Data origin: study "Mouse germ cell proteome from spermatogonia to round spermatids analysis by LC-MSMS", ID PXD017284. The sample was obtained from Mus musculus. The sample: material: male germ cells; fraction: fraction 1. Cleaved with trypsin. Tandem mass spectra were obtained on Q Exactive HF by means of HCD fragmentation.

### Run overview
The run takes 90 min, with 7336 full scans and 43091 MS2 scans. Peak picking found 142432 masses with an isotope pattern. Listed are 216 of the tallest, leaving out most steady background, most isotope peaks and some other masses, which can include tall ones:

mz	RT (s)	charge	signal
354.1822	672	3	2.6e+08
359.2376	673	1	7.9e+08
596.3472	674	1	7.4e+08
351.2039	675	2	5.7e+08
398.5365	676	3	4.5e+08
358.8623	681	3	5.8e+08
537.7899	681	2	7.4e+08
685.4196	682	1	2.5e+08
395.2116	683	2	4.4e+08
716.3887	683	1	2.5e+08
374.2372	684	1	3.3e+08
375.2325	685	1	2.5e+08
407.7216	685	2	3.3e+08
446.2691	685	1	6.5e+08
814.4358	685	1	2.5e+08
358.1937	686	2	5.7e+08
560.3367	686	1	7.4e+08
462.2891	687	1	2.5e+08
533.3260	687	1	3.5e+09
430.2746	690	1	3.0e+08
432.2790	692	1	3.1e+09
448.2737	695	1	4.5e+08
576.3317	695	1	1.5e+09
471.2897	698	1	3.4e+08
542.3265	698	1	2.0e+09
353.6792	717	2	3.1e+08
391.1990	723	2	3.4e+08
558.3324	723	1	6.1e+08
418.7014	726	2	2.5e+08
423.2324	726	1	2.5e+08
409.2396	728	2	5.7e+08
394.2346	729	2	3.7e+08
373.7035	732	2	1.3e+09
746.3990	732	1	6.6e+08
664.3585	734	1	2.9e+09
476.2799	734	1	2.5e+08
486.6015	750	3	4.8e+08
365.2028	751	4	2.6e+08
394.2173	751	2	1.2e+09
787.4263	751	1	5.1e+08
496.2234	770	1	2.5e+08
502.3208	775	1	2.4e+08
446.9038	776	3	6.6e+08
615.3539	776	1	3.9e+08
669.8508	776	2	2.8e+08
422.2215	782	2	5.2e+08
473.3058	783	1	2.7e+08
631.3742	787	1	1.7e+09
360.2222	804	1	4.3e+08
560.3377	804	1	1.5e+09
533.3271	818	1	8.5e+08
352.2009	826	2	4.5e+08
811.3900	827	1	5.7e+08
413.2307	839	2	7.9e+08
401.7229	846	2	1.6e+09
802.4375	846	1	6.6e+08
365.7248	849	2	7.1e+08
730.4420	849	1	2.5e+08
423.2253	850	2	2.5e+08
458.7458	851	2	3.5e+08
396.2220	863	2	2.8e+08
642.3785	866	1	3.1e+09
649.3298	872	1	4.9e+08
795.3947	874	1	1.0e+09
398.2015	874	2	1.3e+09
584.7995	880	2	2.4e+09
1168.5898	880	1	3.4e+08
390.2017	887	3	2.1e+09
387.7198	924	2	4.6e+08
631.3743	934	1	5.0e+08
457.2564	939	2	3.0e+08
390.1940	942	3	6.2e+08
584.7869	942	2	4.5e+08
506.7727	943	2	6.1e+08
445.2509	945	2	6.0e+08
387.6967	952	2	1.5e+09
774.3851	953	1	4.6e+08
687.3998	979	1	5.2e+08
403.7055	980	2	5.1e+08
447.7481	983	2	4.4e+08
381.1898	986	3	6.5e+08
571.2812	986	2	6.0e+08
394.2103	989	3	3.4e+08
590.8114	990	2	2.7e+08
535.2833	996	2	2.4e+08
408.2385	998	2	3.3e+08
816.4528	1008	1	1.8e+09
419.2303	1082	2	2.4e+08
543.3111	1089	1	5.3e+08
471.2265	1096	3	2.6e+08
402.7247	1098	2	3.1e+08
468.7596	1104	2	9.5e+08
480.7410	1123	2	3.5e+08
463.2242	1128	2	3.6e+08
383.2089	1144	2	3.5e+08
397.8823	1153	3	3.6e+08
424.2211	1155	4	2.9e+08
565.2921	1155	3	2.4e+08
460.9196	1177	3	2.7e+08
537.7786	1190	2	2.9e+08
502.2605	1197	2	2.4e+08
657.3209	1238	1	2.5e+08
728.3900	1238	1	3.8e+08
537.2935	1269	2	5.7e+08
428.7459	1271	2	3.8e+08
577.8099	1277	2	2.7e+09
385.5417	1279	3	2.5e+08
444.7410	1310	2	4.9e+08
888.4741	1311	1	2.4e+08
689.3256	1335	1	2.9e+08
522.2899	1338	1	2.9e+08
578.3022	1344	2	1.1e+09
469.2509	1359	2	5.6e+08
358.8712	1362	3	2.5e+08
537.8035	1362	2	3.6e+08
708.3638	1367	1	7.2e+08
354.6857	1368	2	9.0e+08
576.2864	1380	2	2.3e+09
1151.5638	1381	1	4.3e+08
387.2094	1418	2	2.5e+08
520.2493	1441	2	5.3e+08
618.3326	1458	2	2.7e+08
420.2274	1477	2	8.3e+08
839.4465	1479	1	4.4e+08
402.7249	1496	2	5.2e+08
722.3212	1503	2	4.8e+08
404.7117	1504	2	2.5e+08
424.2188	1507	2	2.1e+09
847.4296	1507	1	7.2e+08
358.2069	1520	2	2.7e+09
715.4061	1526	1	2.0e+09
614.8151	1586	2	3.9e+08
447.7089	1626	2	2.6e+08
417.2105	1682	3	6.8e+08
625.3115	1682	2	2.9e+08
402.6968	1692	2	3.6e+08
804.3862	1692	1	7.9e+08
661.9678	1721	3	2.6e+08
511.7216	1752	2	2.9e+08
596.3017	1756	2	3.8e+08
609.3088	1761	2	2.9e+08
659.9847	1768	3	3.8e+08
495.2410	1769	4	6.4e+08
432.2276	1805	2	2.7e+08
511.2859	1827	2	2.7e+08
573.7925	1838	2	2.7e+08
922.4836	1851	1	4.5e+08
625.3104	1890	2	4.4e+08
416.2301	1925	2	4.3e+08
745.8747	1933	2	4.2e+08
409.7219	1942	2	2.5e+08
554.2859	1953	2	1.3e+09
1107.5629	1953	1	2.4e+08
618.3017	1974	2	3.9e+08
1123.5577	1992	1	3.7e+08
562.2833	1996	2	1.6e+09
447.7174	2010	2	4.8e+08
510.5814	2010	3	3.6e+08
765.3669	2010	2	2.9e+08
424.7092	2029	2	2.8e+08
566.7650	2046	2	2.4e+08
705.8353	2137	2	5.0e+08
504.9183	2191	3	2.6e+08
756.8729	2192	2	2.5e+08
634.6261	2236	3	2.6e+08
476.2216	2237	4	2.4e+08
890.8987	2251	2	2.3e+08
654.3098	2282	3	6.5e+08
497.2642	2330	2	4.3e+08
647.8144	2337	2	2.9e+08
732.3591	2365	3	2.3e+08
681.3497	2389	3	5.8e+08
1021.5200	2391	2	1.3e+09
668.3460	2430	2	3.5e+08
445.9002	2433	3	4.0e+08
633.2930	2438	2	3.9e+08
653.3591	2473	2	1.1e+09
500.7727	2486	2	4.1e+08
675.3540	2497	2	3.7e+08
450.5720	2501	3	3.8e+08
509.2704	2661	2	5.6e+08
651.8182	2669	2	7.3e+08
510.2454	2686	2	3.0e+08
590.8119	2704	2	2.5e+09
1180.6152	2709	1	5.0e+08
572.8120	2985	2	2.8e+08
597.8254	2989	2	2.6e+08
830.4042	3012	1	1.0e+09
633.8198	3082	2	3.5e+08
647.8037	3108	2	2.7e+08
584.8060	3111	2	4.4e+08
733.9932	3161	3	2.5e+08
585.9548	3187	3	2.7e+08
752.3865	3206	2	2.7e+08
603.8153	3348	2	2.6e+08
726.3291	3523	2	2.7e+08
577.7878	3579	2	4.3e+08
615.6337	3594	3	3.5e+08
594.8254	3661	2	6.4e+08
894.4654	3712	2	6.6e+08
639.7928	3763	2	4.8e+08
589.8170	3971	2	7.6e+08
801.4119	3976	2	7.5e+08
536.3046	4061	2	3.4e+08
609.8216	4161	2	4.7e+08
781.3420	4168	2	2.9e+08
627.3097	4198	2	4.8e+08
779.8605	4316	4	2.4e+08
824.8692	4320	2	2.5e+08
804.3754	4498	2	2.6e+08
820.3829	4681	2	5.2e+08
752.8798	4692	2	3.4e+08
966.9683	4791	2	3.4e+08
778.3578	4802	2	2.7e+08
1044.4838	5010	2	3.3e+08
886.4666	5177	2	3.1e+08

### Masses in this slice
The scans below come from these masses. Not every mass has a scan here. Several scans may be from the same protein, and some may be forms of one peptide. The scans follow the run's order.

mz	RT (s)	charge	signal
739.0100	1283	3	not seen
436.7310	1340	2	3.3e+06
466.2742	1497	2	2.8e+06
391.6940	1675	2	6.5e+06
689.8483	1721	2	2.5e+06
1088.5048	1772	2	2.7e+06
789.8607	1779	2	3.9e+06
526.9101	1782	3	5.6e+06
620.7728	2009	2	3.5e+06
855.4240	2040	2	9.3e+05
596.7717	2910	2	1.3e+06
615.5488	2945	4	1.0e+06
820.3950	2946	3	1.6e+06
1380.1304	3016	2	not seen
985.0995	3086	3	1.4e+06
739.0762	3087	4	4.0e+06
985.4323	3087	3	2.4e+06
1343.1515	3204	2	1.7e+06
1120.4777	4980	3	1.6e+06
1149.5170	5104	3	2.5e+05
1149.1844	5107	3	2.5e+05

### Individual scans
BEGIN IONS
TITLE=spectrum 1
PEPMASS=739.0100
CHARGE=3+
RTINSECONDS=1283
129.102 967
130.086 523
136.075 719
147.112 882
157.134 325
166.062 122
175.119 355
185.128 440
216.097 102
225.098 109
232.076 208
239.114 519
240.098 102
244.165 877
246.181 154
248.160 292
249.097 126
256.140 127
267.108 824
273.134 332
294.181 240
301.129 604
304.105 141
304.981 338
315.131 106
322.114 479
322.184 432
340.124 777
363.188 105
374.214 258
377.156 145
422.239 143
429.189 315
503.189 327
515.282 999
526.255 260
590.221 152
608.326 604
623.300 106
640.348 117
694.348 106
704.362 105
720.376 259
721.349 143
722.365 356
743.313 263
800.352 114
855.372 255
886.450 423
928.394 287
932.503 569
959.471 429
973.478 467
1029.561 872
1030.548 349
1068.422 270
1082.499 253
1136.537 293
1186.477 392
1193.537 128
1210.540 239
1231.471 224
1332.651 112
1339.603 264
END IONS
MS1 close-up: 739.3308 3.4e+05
Sequence: YHQQGEGQEEPPLNPHGAAR
Confidence: 0.99
From: Histone-lysine N-methyltransferase 2B (Kmt2b, O08550)
Fragment assignments: 175.119 y1, 374.214 y4, 256.140 y5^2, 608.326 y6, 722.365 y7, 932.503 y9, 1029.561 y10, 515.282 y10^2, 301.129 b2, 429.189 b3, 743.313 b6, 928.394 b8, 1186.477 b10, 273.134 a2, 315.131 internal QGE, 422.239 internal PPLN, 136.075 imm Y

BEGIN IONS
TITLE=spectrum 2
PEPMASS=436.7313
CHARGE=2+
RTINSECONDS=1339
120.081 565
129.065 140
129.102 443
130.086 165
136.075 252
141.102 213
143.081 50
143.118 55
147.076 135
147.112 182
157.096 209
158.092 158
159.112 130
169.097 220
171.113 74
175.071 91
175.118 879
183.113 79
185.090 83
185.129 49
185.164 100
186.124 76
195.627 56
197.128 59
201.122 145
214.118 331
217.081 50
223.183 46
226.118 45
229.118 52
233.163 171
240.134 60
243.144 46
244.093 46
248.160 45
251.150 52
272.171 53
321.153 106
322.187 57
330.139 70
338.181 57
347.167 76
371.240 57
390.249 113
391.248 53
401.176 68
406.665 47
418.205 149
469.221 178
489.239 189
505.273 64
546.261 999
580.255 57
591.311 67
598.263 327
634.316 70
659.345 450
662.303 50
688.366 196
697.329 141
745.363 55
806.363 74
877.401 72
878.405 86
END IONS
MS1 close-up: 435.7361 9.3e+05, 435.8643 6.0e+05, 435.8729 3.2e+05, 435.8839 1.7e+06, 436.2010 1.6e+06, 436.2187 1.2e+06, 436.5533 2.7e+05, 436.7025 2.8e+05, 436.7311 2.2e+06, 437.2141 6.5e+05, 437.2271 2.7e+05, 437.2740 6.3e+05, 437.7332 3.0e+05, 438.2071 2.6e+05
Sequence: GGVLGAAGDR
Confidence: 0.99
From: Histone-lysine N-methyltransferase 2B (Kmt2b, O08550)
Fragment assignments: 175.118 y1, 347.167 y3, 418.205 y4, 489.239 y5, 546.261 y6, 659.345 y7, 214.118 b3, 158.092 y1-NH3, 330.139 y3-NH3, 401.176 y4-NH3, 186.124 a3, 244.093 internal AGD

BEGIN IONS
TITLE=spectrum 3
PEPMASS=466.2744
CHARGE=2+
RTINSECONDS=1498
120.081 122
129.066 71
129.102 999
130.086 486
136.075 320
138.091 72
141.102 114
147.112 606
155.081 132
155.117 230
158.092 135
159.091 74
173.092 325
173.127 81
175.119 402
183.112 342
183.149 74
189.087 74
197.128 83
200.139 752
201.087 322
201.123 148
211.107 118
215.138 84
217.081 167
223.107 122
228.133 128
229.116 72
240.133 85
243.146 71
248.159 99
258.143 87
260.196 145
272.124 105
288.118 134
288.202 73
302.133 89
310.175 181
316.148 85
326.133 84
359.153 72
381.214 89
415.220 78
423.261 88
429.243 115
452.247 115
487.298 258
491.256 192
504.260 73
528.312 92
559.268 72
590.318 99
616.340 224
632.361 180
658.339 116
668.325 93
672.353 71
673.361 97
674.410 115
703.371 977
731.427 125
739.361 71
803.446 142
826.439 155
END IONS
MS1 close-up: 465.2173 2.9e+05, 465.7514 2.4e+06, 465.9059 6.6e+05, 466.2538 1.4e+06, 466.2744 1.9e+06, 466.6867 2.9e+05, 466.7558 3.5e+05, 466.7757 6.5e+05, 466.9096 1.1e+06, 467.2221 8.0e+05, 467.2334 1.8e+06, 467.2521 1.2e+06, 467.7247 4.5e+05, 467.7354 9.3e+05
Sequence: KEVSDLIK
Confidence: 0.99
From: MKIAA0225 protein (Nup205, Q6ZQG1)
Fragment assignments: 147.112 y1, 260.196 y2, 674.410 y6, 803.446 y7, 258.143 b2, 559.268 b5, 672.353 b6, 129.102 y1-H2O, 130.086 y1-NH3, 240.133 b2-H2O

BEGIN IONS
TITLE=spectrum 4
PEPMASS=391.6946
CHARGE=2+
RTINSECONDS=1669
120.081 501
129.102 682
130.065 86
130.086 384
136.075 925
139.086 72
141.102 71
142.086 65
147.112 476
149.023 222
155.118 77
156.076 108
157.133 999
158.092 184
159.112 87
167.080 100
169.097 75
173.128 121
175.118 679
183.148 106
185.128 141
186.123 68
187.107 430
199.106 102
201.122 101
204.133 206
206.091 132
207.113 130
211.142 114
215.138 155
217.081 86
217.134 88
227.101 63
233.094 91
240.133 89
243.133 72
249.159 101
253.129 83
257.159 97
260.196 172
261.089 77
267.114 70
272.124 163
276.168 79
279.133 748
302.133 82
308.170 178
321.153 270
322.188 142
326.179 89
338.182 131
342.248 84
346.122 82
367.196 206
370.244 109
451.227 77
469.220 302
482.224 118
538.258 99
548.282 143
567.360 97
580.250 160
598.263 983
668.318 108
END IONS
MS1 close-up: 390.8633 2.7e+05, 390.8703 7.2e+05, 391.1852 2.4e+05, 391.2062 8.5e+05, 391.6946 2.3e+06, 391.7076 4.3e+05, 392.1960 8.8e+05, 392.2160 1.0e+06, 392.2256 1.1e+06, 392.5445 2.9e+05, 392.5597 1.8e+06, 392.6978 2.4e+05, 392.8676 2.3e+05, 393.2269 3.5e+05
Sequence: not identified

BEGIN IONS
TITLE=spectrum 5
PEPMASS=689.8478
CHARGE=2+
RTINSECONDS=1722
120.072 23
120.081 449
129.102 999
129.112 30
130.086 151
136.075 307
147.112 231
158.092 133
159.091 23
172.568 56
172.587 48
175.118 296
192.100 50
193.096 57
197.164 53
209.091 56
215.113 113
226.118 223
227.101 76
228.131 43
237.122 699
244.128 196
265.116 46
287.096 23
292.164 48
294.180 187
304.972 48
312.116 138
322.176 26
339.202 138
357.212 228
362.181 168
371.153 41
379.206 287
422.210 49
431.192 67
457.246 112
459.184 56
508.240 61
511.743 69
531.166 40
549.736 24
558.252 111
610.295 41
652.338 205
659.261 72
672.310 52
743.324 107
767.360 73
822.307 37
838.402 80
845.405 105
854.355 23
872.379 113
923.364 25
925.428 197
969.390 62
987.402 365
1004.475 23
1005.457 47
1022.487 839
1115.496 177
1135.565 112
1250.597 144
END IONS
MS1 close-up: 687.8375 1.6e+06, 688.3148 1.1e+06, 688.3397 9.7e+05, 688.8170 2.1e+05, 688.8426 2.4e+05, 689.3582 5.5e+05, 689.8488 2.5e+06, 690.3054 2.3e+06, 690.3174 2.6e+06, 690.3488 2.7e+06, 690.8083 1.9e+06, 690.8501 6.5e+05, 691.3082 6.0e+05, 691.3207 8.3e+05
Sequence: KDLPSADSVQYR
Confidence: 0.99
From: MKIAA0225 protein (Nup205, Q6ZQG1)
Fragment assignments: 175.118 y1, 652.338 y5, 767.360 y6, 838.402 y7, 925.428 y8, 1022.487 y9, 511.743 y9^2, 1135.565 y10, 1250.597 y11, 244.128 b2, 357.212 b3, 158.092 y1-NH3, 1004.475 y9-H2O, 1005.457 y9-NH3, 226.118 b2-H2O, 227.101 b2-NH3, 339.202 b3-H2O, 371.153 internal PSAD, 129.112 imm R, 136.075 imm Y

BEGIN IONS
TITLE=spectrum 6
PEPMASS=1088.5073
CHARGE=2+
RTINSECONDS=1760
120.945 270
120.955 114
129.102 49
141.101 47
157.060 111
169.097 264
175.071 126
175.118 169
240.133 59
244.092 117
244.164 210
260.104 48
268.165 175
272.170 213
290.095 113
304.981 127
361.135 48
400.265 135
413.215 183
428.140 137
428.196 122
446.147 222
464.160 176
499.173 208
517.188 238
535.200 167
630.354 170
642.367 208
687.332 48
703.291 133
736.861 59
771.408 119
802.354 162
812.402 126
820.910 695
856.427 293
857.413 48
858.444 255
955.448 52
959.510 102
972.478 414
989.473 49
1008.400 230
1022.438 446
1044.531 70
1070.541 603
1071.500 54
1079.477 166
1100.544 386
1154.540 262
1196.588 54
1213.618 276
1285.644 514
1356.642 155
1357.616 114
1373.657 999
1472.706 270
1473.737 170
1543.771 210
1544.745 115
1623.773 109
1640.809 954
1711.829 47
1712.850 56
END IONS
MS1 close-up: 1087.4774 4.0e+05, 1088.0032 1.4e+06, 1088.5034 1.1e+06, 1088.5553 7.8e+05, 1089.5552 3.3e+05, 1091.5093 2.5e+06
Sequence: not identified

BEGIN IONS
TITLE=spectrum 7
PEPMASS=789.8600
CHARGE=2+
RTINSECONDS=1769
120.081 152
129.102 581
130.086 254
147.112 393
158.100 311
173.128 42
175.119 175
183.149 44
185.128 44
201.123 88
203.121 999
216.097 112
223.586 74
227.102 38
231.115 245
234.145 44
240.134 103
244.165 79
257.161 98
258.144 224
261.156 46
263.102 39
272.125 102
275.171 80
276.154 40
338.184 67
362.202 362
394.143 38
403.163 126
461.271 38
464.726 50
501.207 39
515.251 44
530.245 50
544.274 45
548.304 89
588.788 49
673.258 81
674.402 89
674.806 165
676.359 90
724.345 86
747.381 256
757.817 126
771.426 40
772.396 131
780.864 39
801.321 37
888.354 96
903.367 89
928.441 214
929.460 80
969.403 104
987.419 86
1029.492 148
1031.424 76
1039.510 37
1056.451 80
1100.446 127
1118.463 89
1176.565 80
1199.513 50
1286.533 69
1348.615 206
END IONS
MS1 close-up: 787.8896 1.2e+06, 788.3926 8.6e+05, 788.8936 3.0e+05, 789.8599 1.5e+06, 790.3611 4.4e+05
Sequence: MVGDFTHDQSVSQK
Confidence: 0.99
From: MKIAA0225 protein (Nup205, Q6ZQG1)
Fragment assignments: 147.112 y1, 275.171 y2, 362.202 y3, 461.271 y4, 548.304 y5, 676.359 y6, 928.441 y8, 464.726 y8^2, 1029.492 y9, 515.251 y9^2, 1176.565 y10, 588.788 y10^2, 1348.615 y12, 674.806 y12^2, 724.345 y13^2, 231.115 b2, 403.163 b4, 903.367 b8, 1031.424 b9, 1118.463 b10, 129.102 y1-H2O, 130.086 y1-NH3, 257.161 y2-H2O, 258.144 y2-NH3, 1100.446 b10-H2O, 1199.513 b11-H2O, 1286.533 b12-H2O, 203.121 a2, 780.864 p-H2O^2, 216.097 internal QS, 263.102 internal DF, 272.125 internal VGD, 501.207 internal DFTH, 120.081 imm F

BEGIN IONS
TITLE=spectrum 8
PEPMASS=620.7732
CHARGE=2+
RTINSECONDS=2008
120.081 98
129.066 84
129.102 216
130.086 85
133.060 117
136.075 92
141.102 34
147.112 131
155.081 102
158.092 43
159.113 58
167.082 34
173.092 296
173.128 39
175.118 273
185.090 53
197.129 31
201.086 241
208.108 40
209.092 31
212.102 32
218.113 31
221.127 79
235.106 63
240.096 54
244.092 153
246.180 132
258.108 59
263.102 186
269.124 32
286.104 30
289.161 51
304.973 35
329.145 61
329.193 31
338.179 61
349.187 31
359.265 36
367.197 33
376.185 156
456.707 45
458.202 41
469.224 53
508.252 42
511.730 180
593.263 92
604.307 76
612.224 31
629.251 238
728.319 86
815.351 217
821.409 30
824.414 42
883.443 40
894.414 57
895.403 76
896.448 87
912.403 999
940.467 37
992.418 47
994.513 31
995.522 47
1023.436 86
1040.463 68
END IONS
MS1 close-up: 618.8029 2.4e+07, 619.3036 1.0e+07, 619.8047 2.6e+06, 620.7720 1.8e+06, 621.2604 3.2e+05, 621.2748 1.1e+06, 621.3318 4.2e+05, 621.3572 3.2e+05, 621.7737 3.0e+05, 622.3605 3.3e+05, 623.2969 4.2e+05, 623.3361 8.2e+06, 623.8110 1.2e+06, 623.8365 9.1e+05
Sequence: AEQPSVC(+57.02)MYR
Confidence: 0.99
From: Uncharacterized protein (8030474K03Rik, Q8BZY1)
Fragment assignments: 175.118 y1, 338.179 y2, 469.224 y3, 629.251 y4, 728.319 y5, 815.351 y6, 912.403 y7, 456.707 y7^2, 1040.463 y8, 201.086 b2, 329.145 b3, 158.092 y1-NH3, 612.224 y4-NH3, 1023.436 y8-NH3, 511.730 y8-H2O^2, 173.092 a2, 167.082 internal PS-H2O, 185.090 internal PS, 240.096 internal EQ-H2O, 258.108 internal EQ, 136.075 imm Y

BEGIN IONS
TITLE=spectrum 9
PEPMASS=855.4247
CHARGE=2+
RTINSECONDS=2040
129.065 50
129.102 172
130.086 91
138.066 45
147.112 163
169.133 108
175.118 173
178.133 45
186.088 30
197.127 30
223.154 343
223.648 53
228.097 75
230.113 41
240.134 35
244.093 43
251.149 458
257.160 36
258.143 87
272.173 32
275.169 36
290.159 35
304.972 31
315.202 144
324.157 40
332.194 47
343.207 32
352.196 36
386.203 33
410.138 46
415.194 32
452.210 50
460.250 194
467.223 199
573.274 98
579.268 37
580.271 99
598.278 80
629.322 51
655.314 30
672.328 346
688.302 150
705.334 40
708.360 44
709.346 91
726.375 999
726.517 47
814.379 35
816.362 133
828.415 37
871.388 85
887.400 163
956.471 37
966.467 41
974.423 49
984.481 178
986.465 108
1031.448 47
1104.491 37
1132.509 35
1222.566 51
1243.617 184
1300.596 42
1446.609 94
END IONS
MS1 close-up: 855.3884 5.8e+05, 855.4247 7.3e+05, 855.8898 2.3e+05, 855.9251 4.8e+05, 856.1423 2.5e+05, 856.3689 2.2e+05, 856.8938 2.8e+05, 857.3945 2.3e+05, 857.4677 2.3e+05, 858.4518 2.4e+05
Sequence: HLTDPSYGIPPEQQK
Confidence: 0.99
From: DNA-directed RNA polymerase I subunit RPA2 (Polr1b, P70700)
Fragment assignments: 147.112 y1, 275.169 y2, 629.322 y5, 726.375 y6, 1243.617 y11, 251.149 b2, 352.196 b3, 467.223 b4, 814.379 b7, 871.388 b8, 984.481 b9, 129.102 y1-H2O, 130.086 y1-NH3, 257.160 y2-H2O, 258.143 y2-NH3, 386.203 y3-NH3, 708.360 y6-H2O, 709.346 y6-NH3, 966.467 b9-H2O, 223.154 a2, 452.210 internal PPEQ, 580.271 internal PPEQQ

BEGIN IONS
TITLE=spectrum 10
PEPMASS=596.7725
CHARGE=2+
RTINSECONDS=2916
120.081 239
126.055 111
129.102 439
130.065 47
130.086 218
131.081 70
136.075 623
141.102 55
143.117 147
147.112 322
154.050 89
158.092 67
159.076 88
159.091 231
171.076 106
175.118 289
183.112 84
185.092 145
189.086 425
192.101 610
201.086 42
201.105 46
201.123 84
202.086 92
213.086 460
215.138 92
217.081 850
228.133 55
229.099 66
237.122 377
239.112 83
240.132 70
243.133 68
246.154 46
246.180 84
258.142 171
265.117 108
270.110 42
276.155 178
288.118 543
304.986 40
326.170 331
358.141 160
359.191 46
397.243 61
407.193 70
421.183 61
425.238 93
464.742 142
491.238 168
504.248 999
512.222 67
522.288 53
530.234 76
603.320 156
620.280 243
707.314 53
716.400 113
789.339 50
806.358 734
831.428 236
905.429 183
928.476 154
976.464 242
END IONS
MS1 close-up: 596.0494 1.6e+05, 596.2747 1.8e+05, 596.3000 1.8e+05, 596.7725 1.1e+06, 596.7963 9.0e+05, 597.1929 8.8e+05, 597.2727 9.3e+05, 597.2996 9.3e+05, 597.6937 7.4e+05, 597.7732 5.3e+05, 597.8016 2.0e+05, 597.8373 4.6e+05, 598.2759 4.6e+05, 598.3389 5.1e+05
Sequence: SEAVWENMAR
Confidence: 0.99
From: Intraflagellar transport protein 140 homolog (Ift140, E9PY46)
Fragment assignments: 175.118 y1, 246.154 y2, 491.238 y4, 620.280 y5, 806.358 y6, 905.429 y7, 976.464 y8, 217.081 b2, 288.118 b3, 158.092 y1-NH3, 789.339 y6-NH3, 270.110 b3-H2O, 189.086 a2, 159.091 imm W
Probable co-eluting peptide: YTPDIVPMEK [z=2] - 147.112 y1, 265.117 b2, 276.155 y2, 407.193 y3, 504.248 y4, 716.400 y6, 831.428 y7, 928.476 y8

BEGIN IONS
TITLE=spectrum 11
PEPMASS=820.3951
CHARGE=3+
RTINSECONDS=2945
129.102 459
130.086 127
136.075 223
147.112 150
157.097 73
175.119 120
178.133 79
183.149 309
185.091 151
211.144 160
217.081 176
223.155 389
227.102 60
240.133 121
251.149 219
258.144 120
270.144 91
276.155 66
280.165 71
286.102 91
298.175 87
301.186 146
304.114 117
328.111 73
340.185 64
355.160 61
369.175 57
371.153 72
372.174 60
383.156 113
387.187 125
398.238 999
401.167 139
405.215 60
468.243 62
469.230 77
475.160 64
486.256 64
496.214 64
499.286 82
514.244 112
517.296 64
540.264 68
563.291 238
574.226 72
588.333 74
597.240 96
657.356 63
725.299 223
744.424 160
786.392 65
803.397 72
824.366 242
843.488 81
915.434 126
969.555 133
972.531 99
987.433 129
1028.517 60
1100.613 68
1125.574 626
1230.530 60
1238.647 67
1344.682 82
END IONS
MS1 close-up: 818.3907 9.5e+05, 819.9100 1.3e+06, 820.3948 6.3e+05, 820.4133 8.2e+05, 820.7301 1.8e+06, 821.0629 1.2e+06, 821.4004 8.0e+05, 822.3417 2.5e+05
Sequence: HIDC(+57.02)AQVYQN(+0.98)EKEVGVALQEK
Confidence: 0.98
From: Aldo-keto reductase family 1 member B1 (Akr1b1, P45376)
Fragment assignments: 147.112 y1, 276.155 y2, 517.296 y4, 588.333 y5, 744.424 y7, 843.488 y8, 972.531 y9, 1100.613 y10, 1344.682 y12, 251.149 b2, 597.240 b5, 725.299 b6, 824.366 b7, 987.433 b8, 1230.530 b10, 129.102 y1-H2O, 130.086 y1-NH3, 258.144 y2-H2O, 387.187 y3-NH3, 499.286 y4-H2O, 223.155 a2, 475.160 internal DC(+57.02)AQ, 486.256 internal EKEV, 136.075 imm Y

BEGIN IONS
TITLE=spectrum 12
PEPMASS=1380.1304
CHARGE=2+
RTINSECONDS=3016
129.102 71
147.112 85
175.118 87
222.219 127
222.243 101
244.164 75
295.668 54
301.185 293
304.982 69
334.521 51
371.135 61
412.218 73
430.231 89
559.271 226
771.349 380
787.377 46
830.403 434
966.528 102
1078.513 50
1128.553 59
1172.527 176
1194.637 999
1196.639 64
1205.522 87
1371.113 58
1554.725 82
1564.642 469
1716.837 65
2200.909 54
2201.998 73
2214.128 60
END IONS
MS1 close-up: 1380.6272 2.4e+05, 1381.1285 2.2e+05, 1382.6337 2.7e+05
Sequence: GLYHSVEWRPAEEPSSYPDEEGPK
Confidence: 0.90
From: Procollagen galactosyltransferase 1 (Colgalt1, Q8K297)
Fragment assignments: 147.112 y1, 244.164 y2, 301.185 y3, 430.231 y4, 559.271 y5, 771.349 y7, 1205.522 y11, 2201.998 y19, 1128.553 b9, 1554.725 b13, 129.102 y1-H2O, 412.218 y4-H2O, 1371.113 p-H2O^2

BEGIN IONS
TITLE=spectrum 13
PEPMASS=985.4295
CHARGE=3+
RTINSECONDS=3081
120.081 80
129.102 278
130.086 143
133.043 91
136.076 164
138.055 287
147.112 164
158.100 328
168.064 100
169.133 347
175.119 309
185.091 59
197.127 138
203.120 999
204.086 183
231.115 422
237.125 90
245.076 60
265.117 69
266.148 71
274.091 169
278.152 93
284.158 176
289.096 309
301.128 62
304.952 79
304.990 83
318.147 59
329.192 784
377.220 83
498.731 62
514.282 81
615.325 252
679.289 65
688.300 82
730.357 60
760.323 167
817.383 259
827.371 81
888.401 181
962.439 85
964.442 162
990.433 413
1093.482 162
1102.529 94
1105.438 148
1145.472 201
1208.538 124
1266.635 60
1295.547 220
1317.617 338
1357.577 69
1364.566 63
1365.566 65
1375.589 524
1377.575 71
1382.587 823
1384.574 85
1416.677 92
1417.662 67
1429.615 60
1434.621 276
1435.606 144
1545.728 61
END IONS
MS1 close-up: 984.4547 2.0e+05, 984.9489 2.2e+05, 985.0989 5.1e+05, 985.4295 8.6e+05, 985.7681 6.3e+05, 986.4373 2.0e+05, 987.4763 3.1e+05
Sequence: MVSSEGVHYPSSNPVSSDEFSDTHVMK with an M+1 precursor
Confidence: 0.99
From: Uncharacterized protein (8030474K03Rik, Q8BZY1)
Fragment assignments: 147.112 y1, 278.152 y2, 377.220 y3, 514.282 y4, 615.325 y5, 730.357 y6, 817.383 y7, 964.442 y8, 1093.482 y9, 1295.547 y11, 1382.587 y12, 231.115 b2, 318.147 b3, 827.371 b8, 990.433 b9, 1375.589 b13, 688.300 b13^2, 129.102 y1-H2O, 130.086 y1-NH3, 1364.566 y12-H2O, 1365.566 y12-NH3, 1357.577 b13-H2O, 679.289 b13-H2O^2, 203.120 a2, 962.439 a9, 169.133 internal PV-CO, 185.091 internal PS, 197.127 internal PV, 245.076 internal DE, 266.148 internal PVS-H2O, 284.158 internal PVS, 301.128 internal HY, 120.081 imm F, 136.076 imm Y

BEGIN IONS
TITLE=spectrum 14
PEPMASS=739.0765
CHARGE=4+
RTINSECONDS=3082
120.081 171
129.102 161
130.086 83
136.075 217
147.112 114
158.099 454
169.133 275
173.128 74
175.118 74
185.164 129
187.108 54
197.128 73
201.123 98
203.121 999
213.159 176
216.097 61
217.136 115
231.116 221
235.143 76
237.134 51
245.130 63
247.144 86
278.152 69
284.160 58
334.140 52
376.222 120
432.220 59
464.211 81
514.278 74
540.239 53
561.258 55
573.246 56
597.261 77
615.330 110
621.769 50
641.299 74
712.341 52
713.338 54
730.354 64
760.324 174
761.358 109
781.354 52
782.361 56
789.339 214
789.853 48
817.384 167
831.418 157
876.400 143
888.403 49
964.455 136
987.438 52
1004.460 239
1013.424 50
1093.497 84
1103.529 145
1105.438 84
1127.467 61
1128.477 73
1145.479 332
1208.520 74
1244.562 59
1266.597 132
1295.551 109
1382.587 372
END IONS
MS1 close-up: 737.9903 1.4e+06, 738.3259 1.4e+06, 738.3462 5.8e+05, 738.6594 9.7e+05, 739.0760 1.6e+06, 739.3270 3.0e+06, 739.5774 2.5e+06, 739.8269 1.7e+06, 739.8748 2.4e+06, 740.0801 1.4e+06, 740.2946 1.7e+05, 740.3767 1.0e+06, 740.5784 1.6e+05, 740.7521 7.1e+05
Sequence: MVSSEGVHYPSSNPVSSDEFSDTHVMK
Confidence: 0.99
From: Uncharacterized protein (8030474K03Rik, Q8BZY1)
Fragment assignments: 147.112 y1, 278.152 y2, 514.278 y4, 615.330 y5, 730.354 y6, 817.384 y7, 964.455 y8, 1093.497 y9, 1208.520 y10, 1295.551 y11, 1382.587 y12, 789.853 y14^2, 231.116 b2, 129.102 y1-H2O, 130.086 y1-NH3, 712.341 y6-H2O, 203.121 a2, 169.133 internal PV-CO, 187.108 internal VS, 197.128 internal PV, 237.134 internal VH, 284.160 internal PVS, 120.081 imm F, 136.075 imm Y

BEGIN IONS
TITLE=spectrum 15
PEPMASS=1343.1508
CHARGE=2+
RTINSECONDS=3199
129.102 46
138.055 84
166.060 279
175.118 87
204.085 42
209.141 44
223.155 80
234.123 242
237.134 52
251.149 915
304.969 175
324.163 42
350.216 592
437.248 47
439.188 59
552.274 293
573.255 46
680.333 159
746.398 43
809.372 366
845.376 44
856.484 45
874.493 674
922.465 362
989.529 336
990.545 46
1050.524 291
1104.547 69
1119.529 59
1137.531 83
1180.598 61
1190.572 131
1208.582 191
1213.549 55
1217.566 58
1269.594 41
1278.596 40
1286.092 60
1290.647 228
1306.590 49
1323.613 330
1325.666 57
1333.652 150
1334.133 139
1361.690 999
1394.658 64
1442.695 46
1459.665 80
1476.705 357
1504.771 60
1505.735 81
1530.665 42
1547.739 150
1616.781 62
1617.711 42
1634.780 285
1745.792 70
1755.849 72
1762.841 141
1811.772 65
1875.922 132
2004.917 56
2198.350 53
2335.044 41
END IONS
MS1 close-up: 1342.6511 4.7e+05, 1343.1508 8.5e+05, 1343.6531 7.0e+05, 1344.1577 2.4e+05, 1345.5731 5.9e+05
Sequence: unassigned

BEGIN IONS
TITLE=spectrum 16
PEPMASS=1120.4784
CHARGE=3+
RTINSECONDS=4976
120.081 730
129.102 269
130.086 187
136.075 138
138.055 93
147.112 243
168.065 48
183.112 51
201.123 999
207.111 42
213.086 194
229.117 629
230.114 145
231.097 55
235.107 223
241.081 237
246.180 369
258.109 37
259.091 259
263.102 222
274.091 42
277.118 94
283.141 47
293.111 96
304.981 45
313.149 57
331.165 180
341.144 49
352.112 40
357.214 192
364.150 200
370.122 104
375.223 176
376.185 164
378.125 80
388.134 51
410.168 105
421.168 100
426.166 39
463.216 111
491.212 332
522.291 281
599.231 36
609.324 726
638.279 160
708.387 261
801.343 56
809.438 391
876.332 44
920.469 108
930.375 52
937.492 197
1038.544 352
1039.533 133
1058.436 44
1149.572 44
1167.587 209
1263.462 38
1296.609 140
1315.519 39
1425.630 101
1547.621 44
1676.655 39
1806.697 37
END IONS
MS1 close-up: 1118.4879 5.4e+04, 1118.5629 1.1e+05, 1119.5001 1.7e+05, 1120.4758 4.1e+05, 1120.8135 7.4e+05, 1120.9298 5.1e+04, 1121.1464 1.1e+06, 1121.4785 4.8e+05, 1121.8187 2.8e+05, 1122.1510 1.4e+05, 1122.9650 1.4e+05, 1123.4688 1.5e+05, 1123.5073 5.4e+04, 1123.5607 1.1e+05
Sequence: DLFDFYEQMDKDEEEEEETQTVSFEVK
Confidence: 0.99
From: General transcription and DNA repair factor IIH helicase/translocase subunit XPB (Ercc3, P49135)
Fragment assignments: 147.112 y1, 246.180 y2, 375.223 y3, 522.291 y4, 609.324 y5, 708.387 y6, 809.438 y7, 937.492 y8, 1038.544 y9, 1167.587 y10, 229.117 b2, 376.185 b3, 491.212 b4, 638.279 b5, 801.343 b6, 930.375 b7, 1058.436 b8, 1547.621 b12, 129.102 y1-H2O, 130.086 y1-NH3, 357.214 y3-H2O, 920.469 y8-NH3, 1149.572 y10-H2O, 201.123 a2, 463.216 a4, 207.111 internal SF-CO, 213.086 internal ET-H2O, 230.114 internal TQ, 231.097 internal ET, 235.107 internal SF, 241.081 internal EE-H2O, 258.109 internal EQ, 259.091 internal EE, 263.102 internal FD, 277.118 internal FE, 293.111 internal YE, 364.150 internal SFE, 370.122 internal EEE-H2O, 388.134 internal EEE, 410.168 internal FDF, 421.168 internal YEQ, 426.166 internal DFY, 120.081 imm F, 136.075 imm Y

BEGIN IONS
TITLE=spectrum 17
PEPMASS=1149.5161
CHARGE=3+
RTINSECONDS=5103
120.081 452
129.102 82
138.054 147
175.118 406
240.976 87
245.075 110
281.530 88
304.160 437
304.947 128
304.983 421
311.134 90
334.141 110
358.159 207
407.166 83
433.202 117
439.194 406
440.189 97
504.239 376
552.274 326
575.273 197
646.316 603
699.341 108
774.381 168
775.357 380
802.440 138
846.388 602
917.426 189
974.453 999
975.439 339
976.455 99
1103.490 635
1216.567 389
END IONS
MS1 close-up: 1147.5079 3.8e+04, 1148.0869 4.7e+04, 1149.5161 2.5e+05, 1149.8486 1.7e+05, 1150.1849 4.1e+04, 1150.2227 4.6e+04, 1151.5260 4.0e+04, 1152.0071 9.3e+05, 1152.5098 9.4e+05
Sequence: LEDLSVDEFLASGFESGSESELEGAAEAAAEER with an M+2 precursor
Confidence: 0.90
From: NOC2 like nucleolar associated transcriptional repressor (Noc2l, J3QK52)
Fragment assignments: 175.118 y1, 304.160 y2, 433.202 y3, 504.239 y4, 575.273 y5, 646.316 y6, 775.357 y7, 846.388 y8, 917.426 y9, 974.453 y10, 1103.490 y11, 1216.567 y12, 358.159 b3, 245.075 internal ED, 334.141 internal GFE, 120.081 imm F

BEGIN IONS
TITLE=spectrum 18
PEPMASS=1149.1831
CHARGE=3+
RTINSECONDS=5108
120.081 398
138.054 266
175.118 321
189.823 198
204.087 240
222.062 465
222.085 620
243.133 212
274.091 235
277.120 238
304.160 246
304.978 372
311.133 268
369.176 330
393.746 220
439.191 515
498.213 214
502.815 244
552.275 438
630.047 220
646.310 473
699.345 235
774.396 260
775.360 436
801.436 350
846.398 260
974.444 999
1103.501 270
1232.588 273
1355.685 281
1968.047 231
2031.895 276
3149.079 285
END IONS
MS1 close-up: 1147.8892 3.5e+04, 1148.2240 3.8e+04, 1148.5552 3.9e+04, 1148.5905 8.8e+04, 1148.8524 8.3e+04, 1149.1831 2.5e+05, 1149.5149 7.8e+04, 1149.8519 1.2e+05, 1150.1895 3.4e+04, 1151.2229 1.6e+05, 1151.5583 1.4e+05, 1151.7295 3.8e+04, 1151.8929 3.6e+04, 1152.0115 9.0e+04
Sequence: LEDLSVDEFLASGFESGSESELEGAAEAAAEER with an M+1 precursor
Confidence: 0.90
From: NOC2 like nucleolar associated transcriptional repressor (Noc2l, J3QK52)
Fragment assignments: 175.118 y1, 304.160 y2, 646.310 y6, 775.360 y7, 846.398 y8, 974.444 y10, 1103.501 y11, 243.133 b2, 1232.588 b11, 120.081 imm F

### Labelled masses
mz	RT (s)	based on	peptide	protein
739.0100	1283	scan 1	YHQQGEGQEEPPLNPHGAAR	Kmt2b
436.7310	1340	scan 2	GGVLGAAGDR	Kmt2b
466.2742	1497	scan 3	KEVSDLIK	Nup205
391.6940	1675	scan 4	unlabelled	-
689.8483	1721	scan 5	KDLPSADSVQYR	Nup205
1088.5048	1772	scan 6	unlabelled	-
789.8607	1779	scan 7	MVGDFTHDQSVSQK	Nup205
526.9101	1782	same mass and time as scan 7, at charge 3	MVGDFTHDQSVSQK	Nup205
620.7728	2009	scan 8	AEQPSVC(+57.02)MYR	Uncharacterized protein (Q8BZY1)
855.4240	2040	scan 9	HLTDPSYGIPPEQQK	Polr1b
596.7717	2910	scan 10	SEAVWENMAR	Ift140
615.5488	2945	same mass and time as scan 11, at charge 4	HIDC(+57.02)AQVYQN(+0.98)EKEVGVALQEK	Akr1b1
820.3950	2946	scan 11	HIDC(+57.02)AQVYQN(+0.98)EKEVGVALQEK	Akr1b1
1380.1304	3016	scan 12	GLYHSVEWRPAEEPSSYPDEEGPK	Colgalt1
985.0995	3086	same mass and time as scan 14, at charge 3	MVSSEGVHYPSSNPVSSDEFSDTHVMK	Uncharacterized protein (Q8BZY1)
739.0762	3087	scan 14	MVSSEGVHYPSSNPVSSDEFSDTHVMK	Uncharacterized protein (Q8BZY1)
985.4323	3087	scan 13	MVSSEGVHYPSSNPVSSDEFSDTHVMK with an M+1 precursor	Uncharacterized protein (Q8BZY1)
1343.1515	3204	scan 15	unlabelled	-
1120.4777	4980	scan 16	DLFDFYEQMDKDEEEEEETQTVSFEVK	Ercc3
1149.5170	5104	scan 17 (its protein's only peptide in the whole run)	LEDLSVDEFLASGFESGSESELEGAAEAAAEER with an M+2 precursor	Noc2l (rests on one peptide)
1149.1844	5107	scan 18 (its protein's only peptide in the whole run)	LEDLSVDEFLASGFESGSESELEGAAEAAAEER with an M+1 precursor	Noc2l (rests on one peptide)

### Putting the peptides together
- Scans 1 and 2: 2 peptides of Histone-lysine N-methyltransferase 2B (Kmt2b, O08550). These scans cover residues 2089-2098 and 2490-2509 of its 2713 residues.
- Scans 3, 5 and 7: 3 peptides of MKIAA0225 protein (Nup205, Q6ZQG1). These scans cover residues 274-281, 630-641 and 992-1005 of its 2067 residues.
- Scans 8, 13 and 14: 2 peptides of Uncharacterized protein (8030474K03Rik, Q8BZY1). These scans cover residues 241-267 and 483-492 of its 578 residues.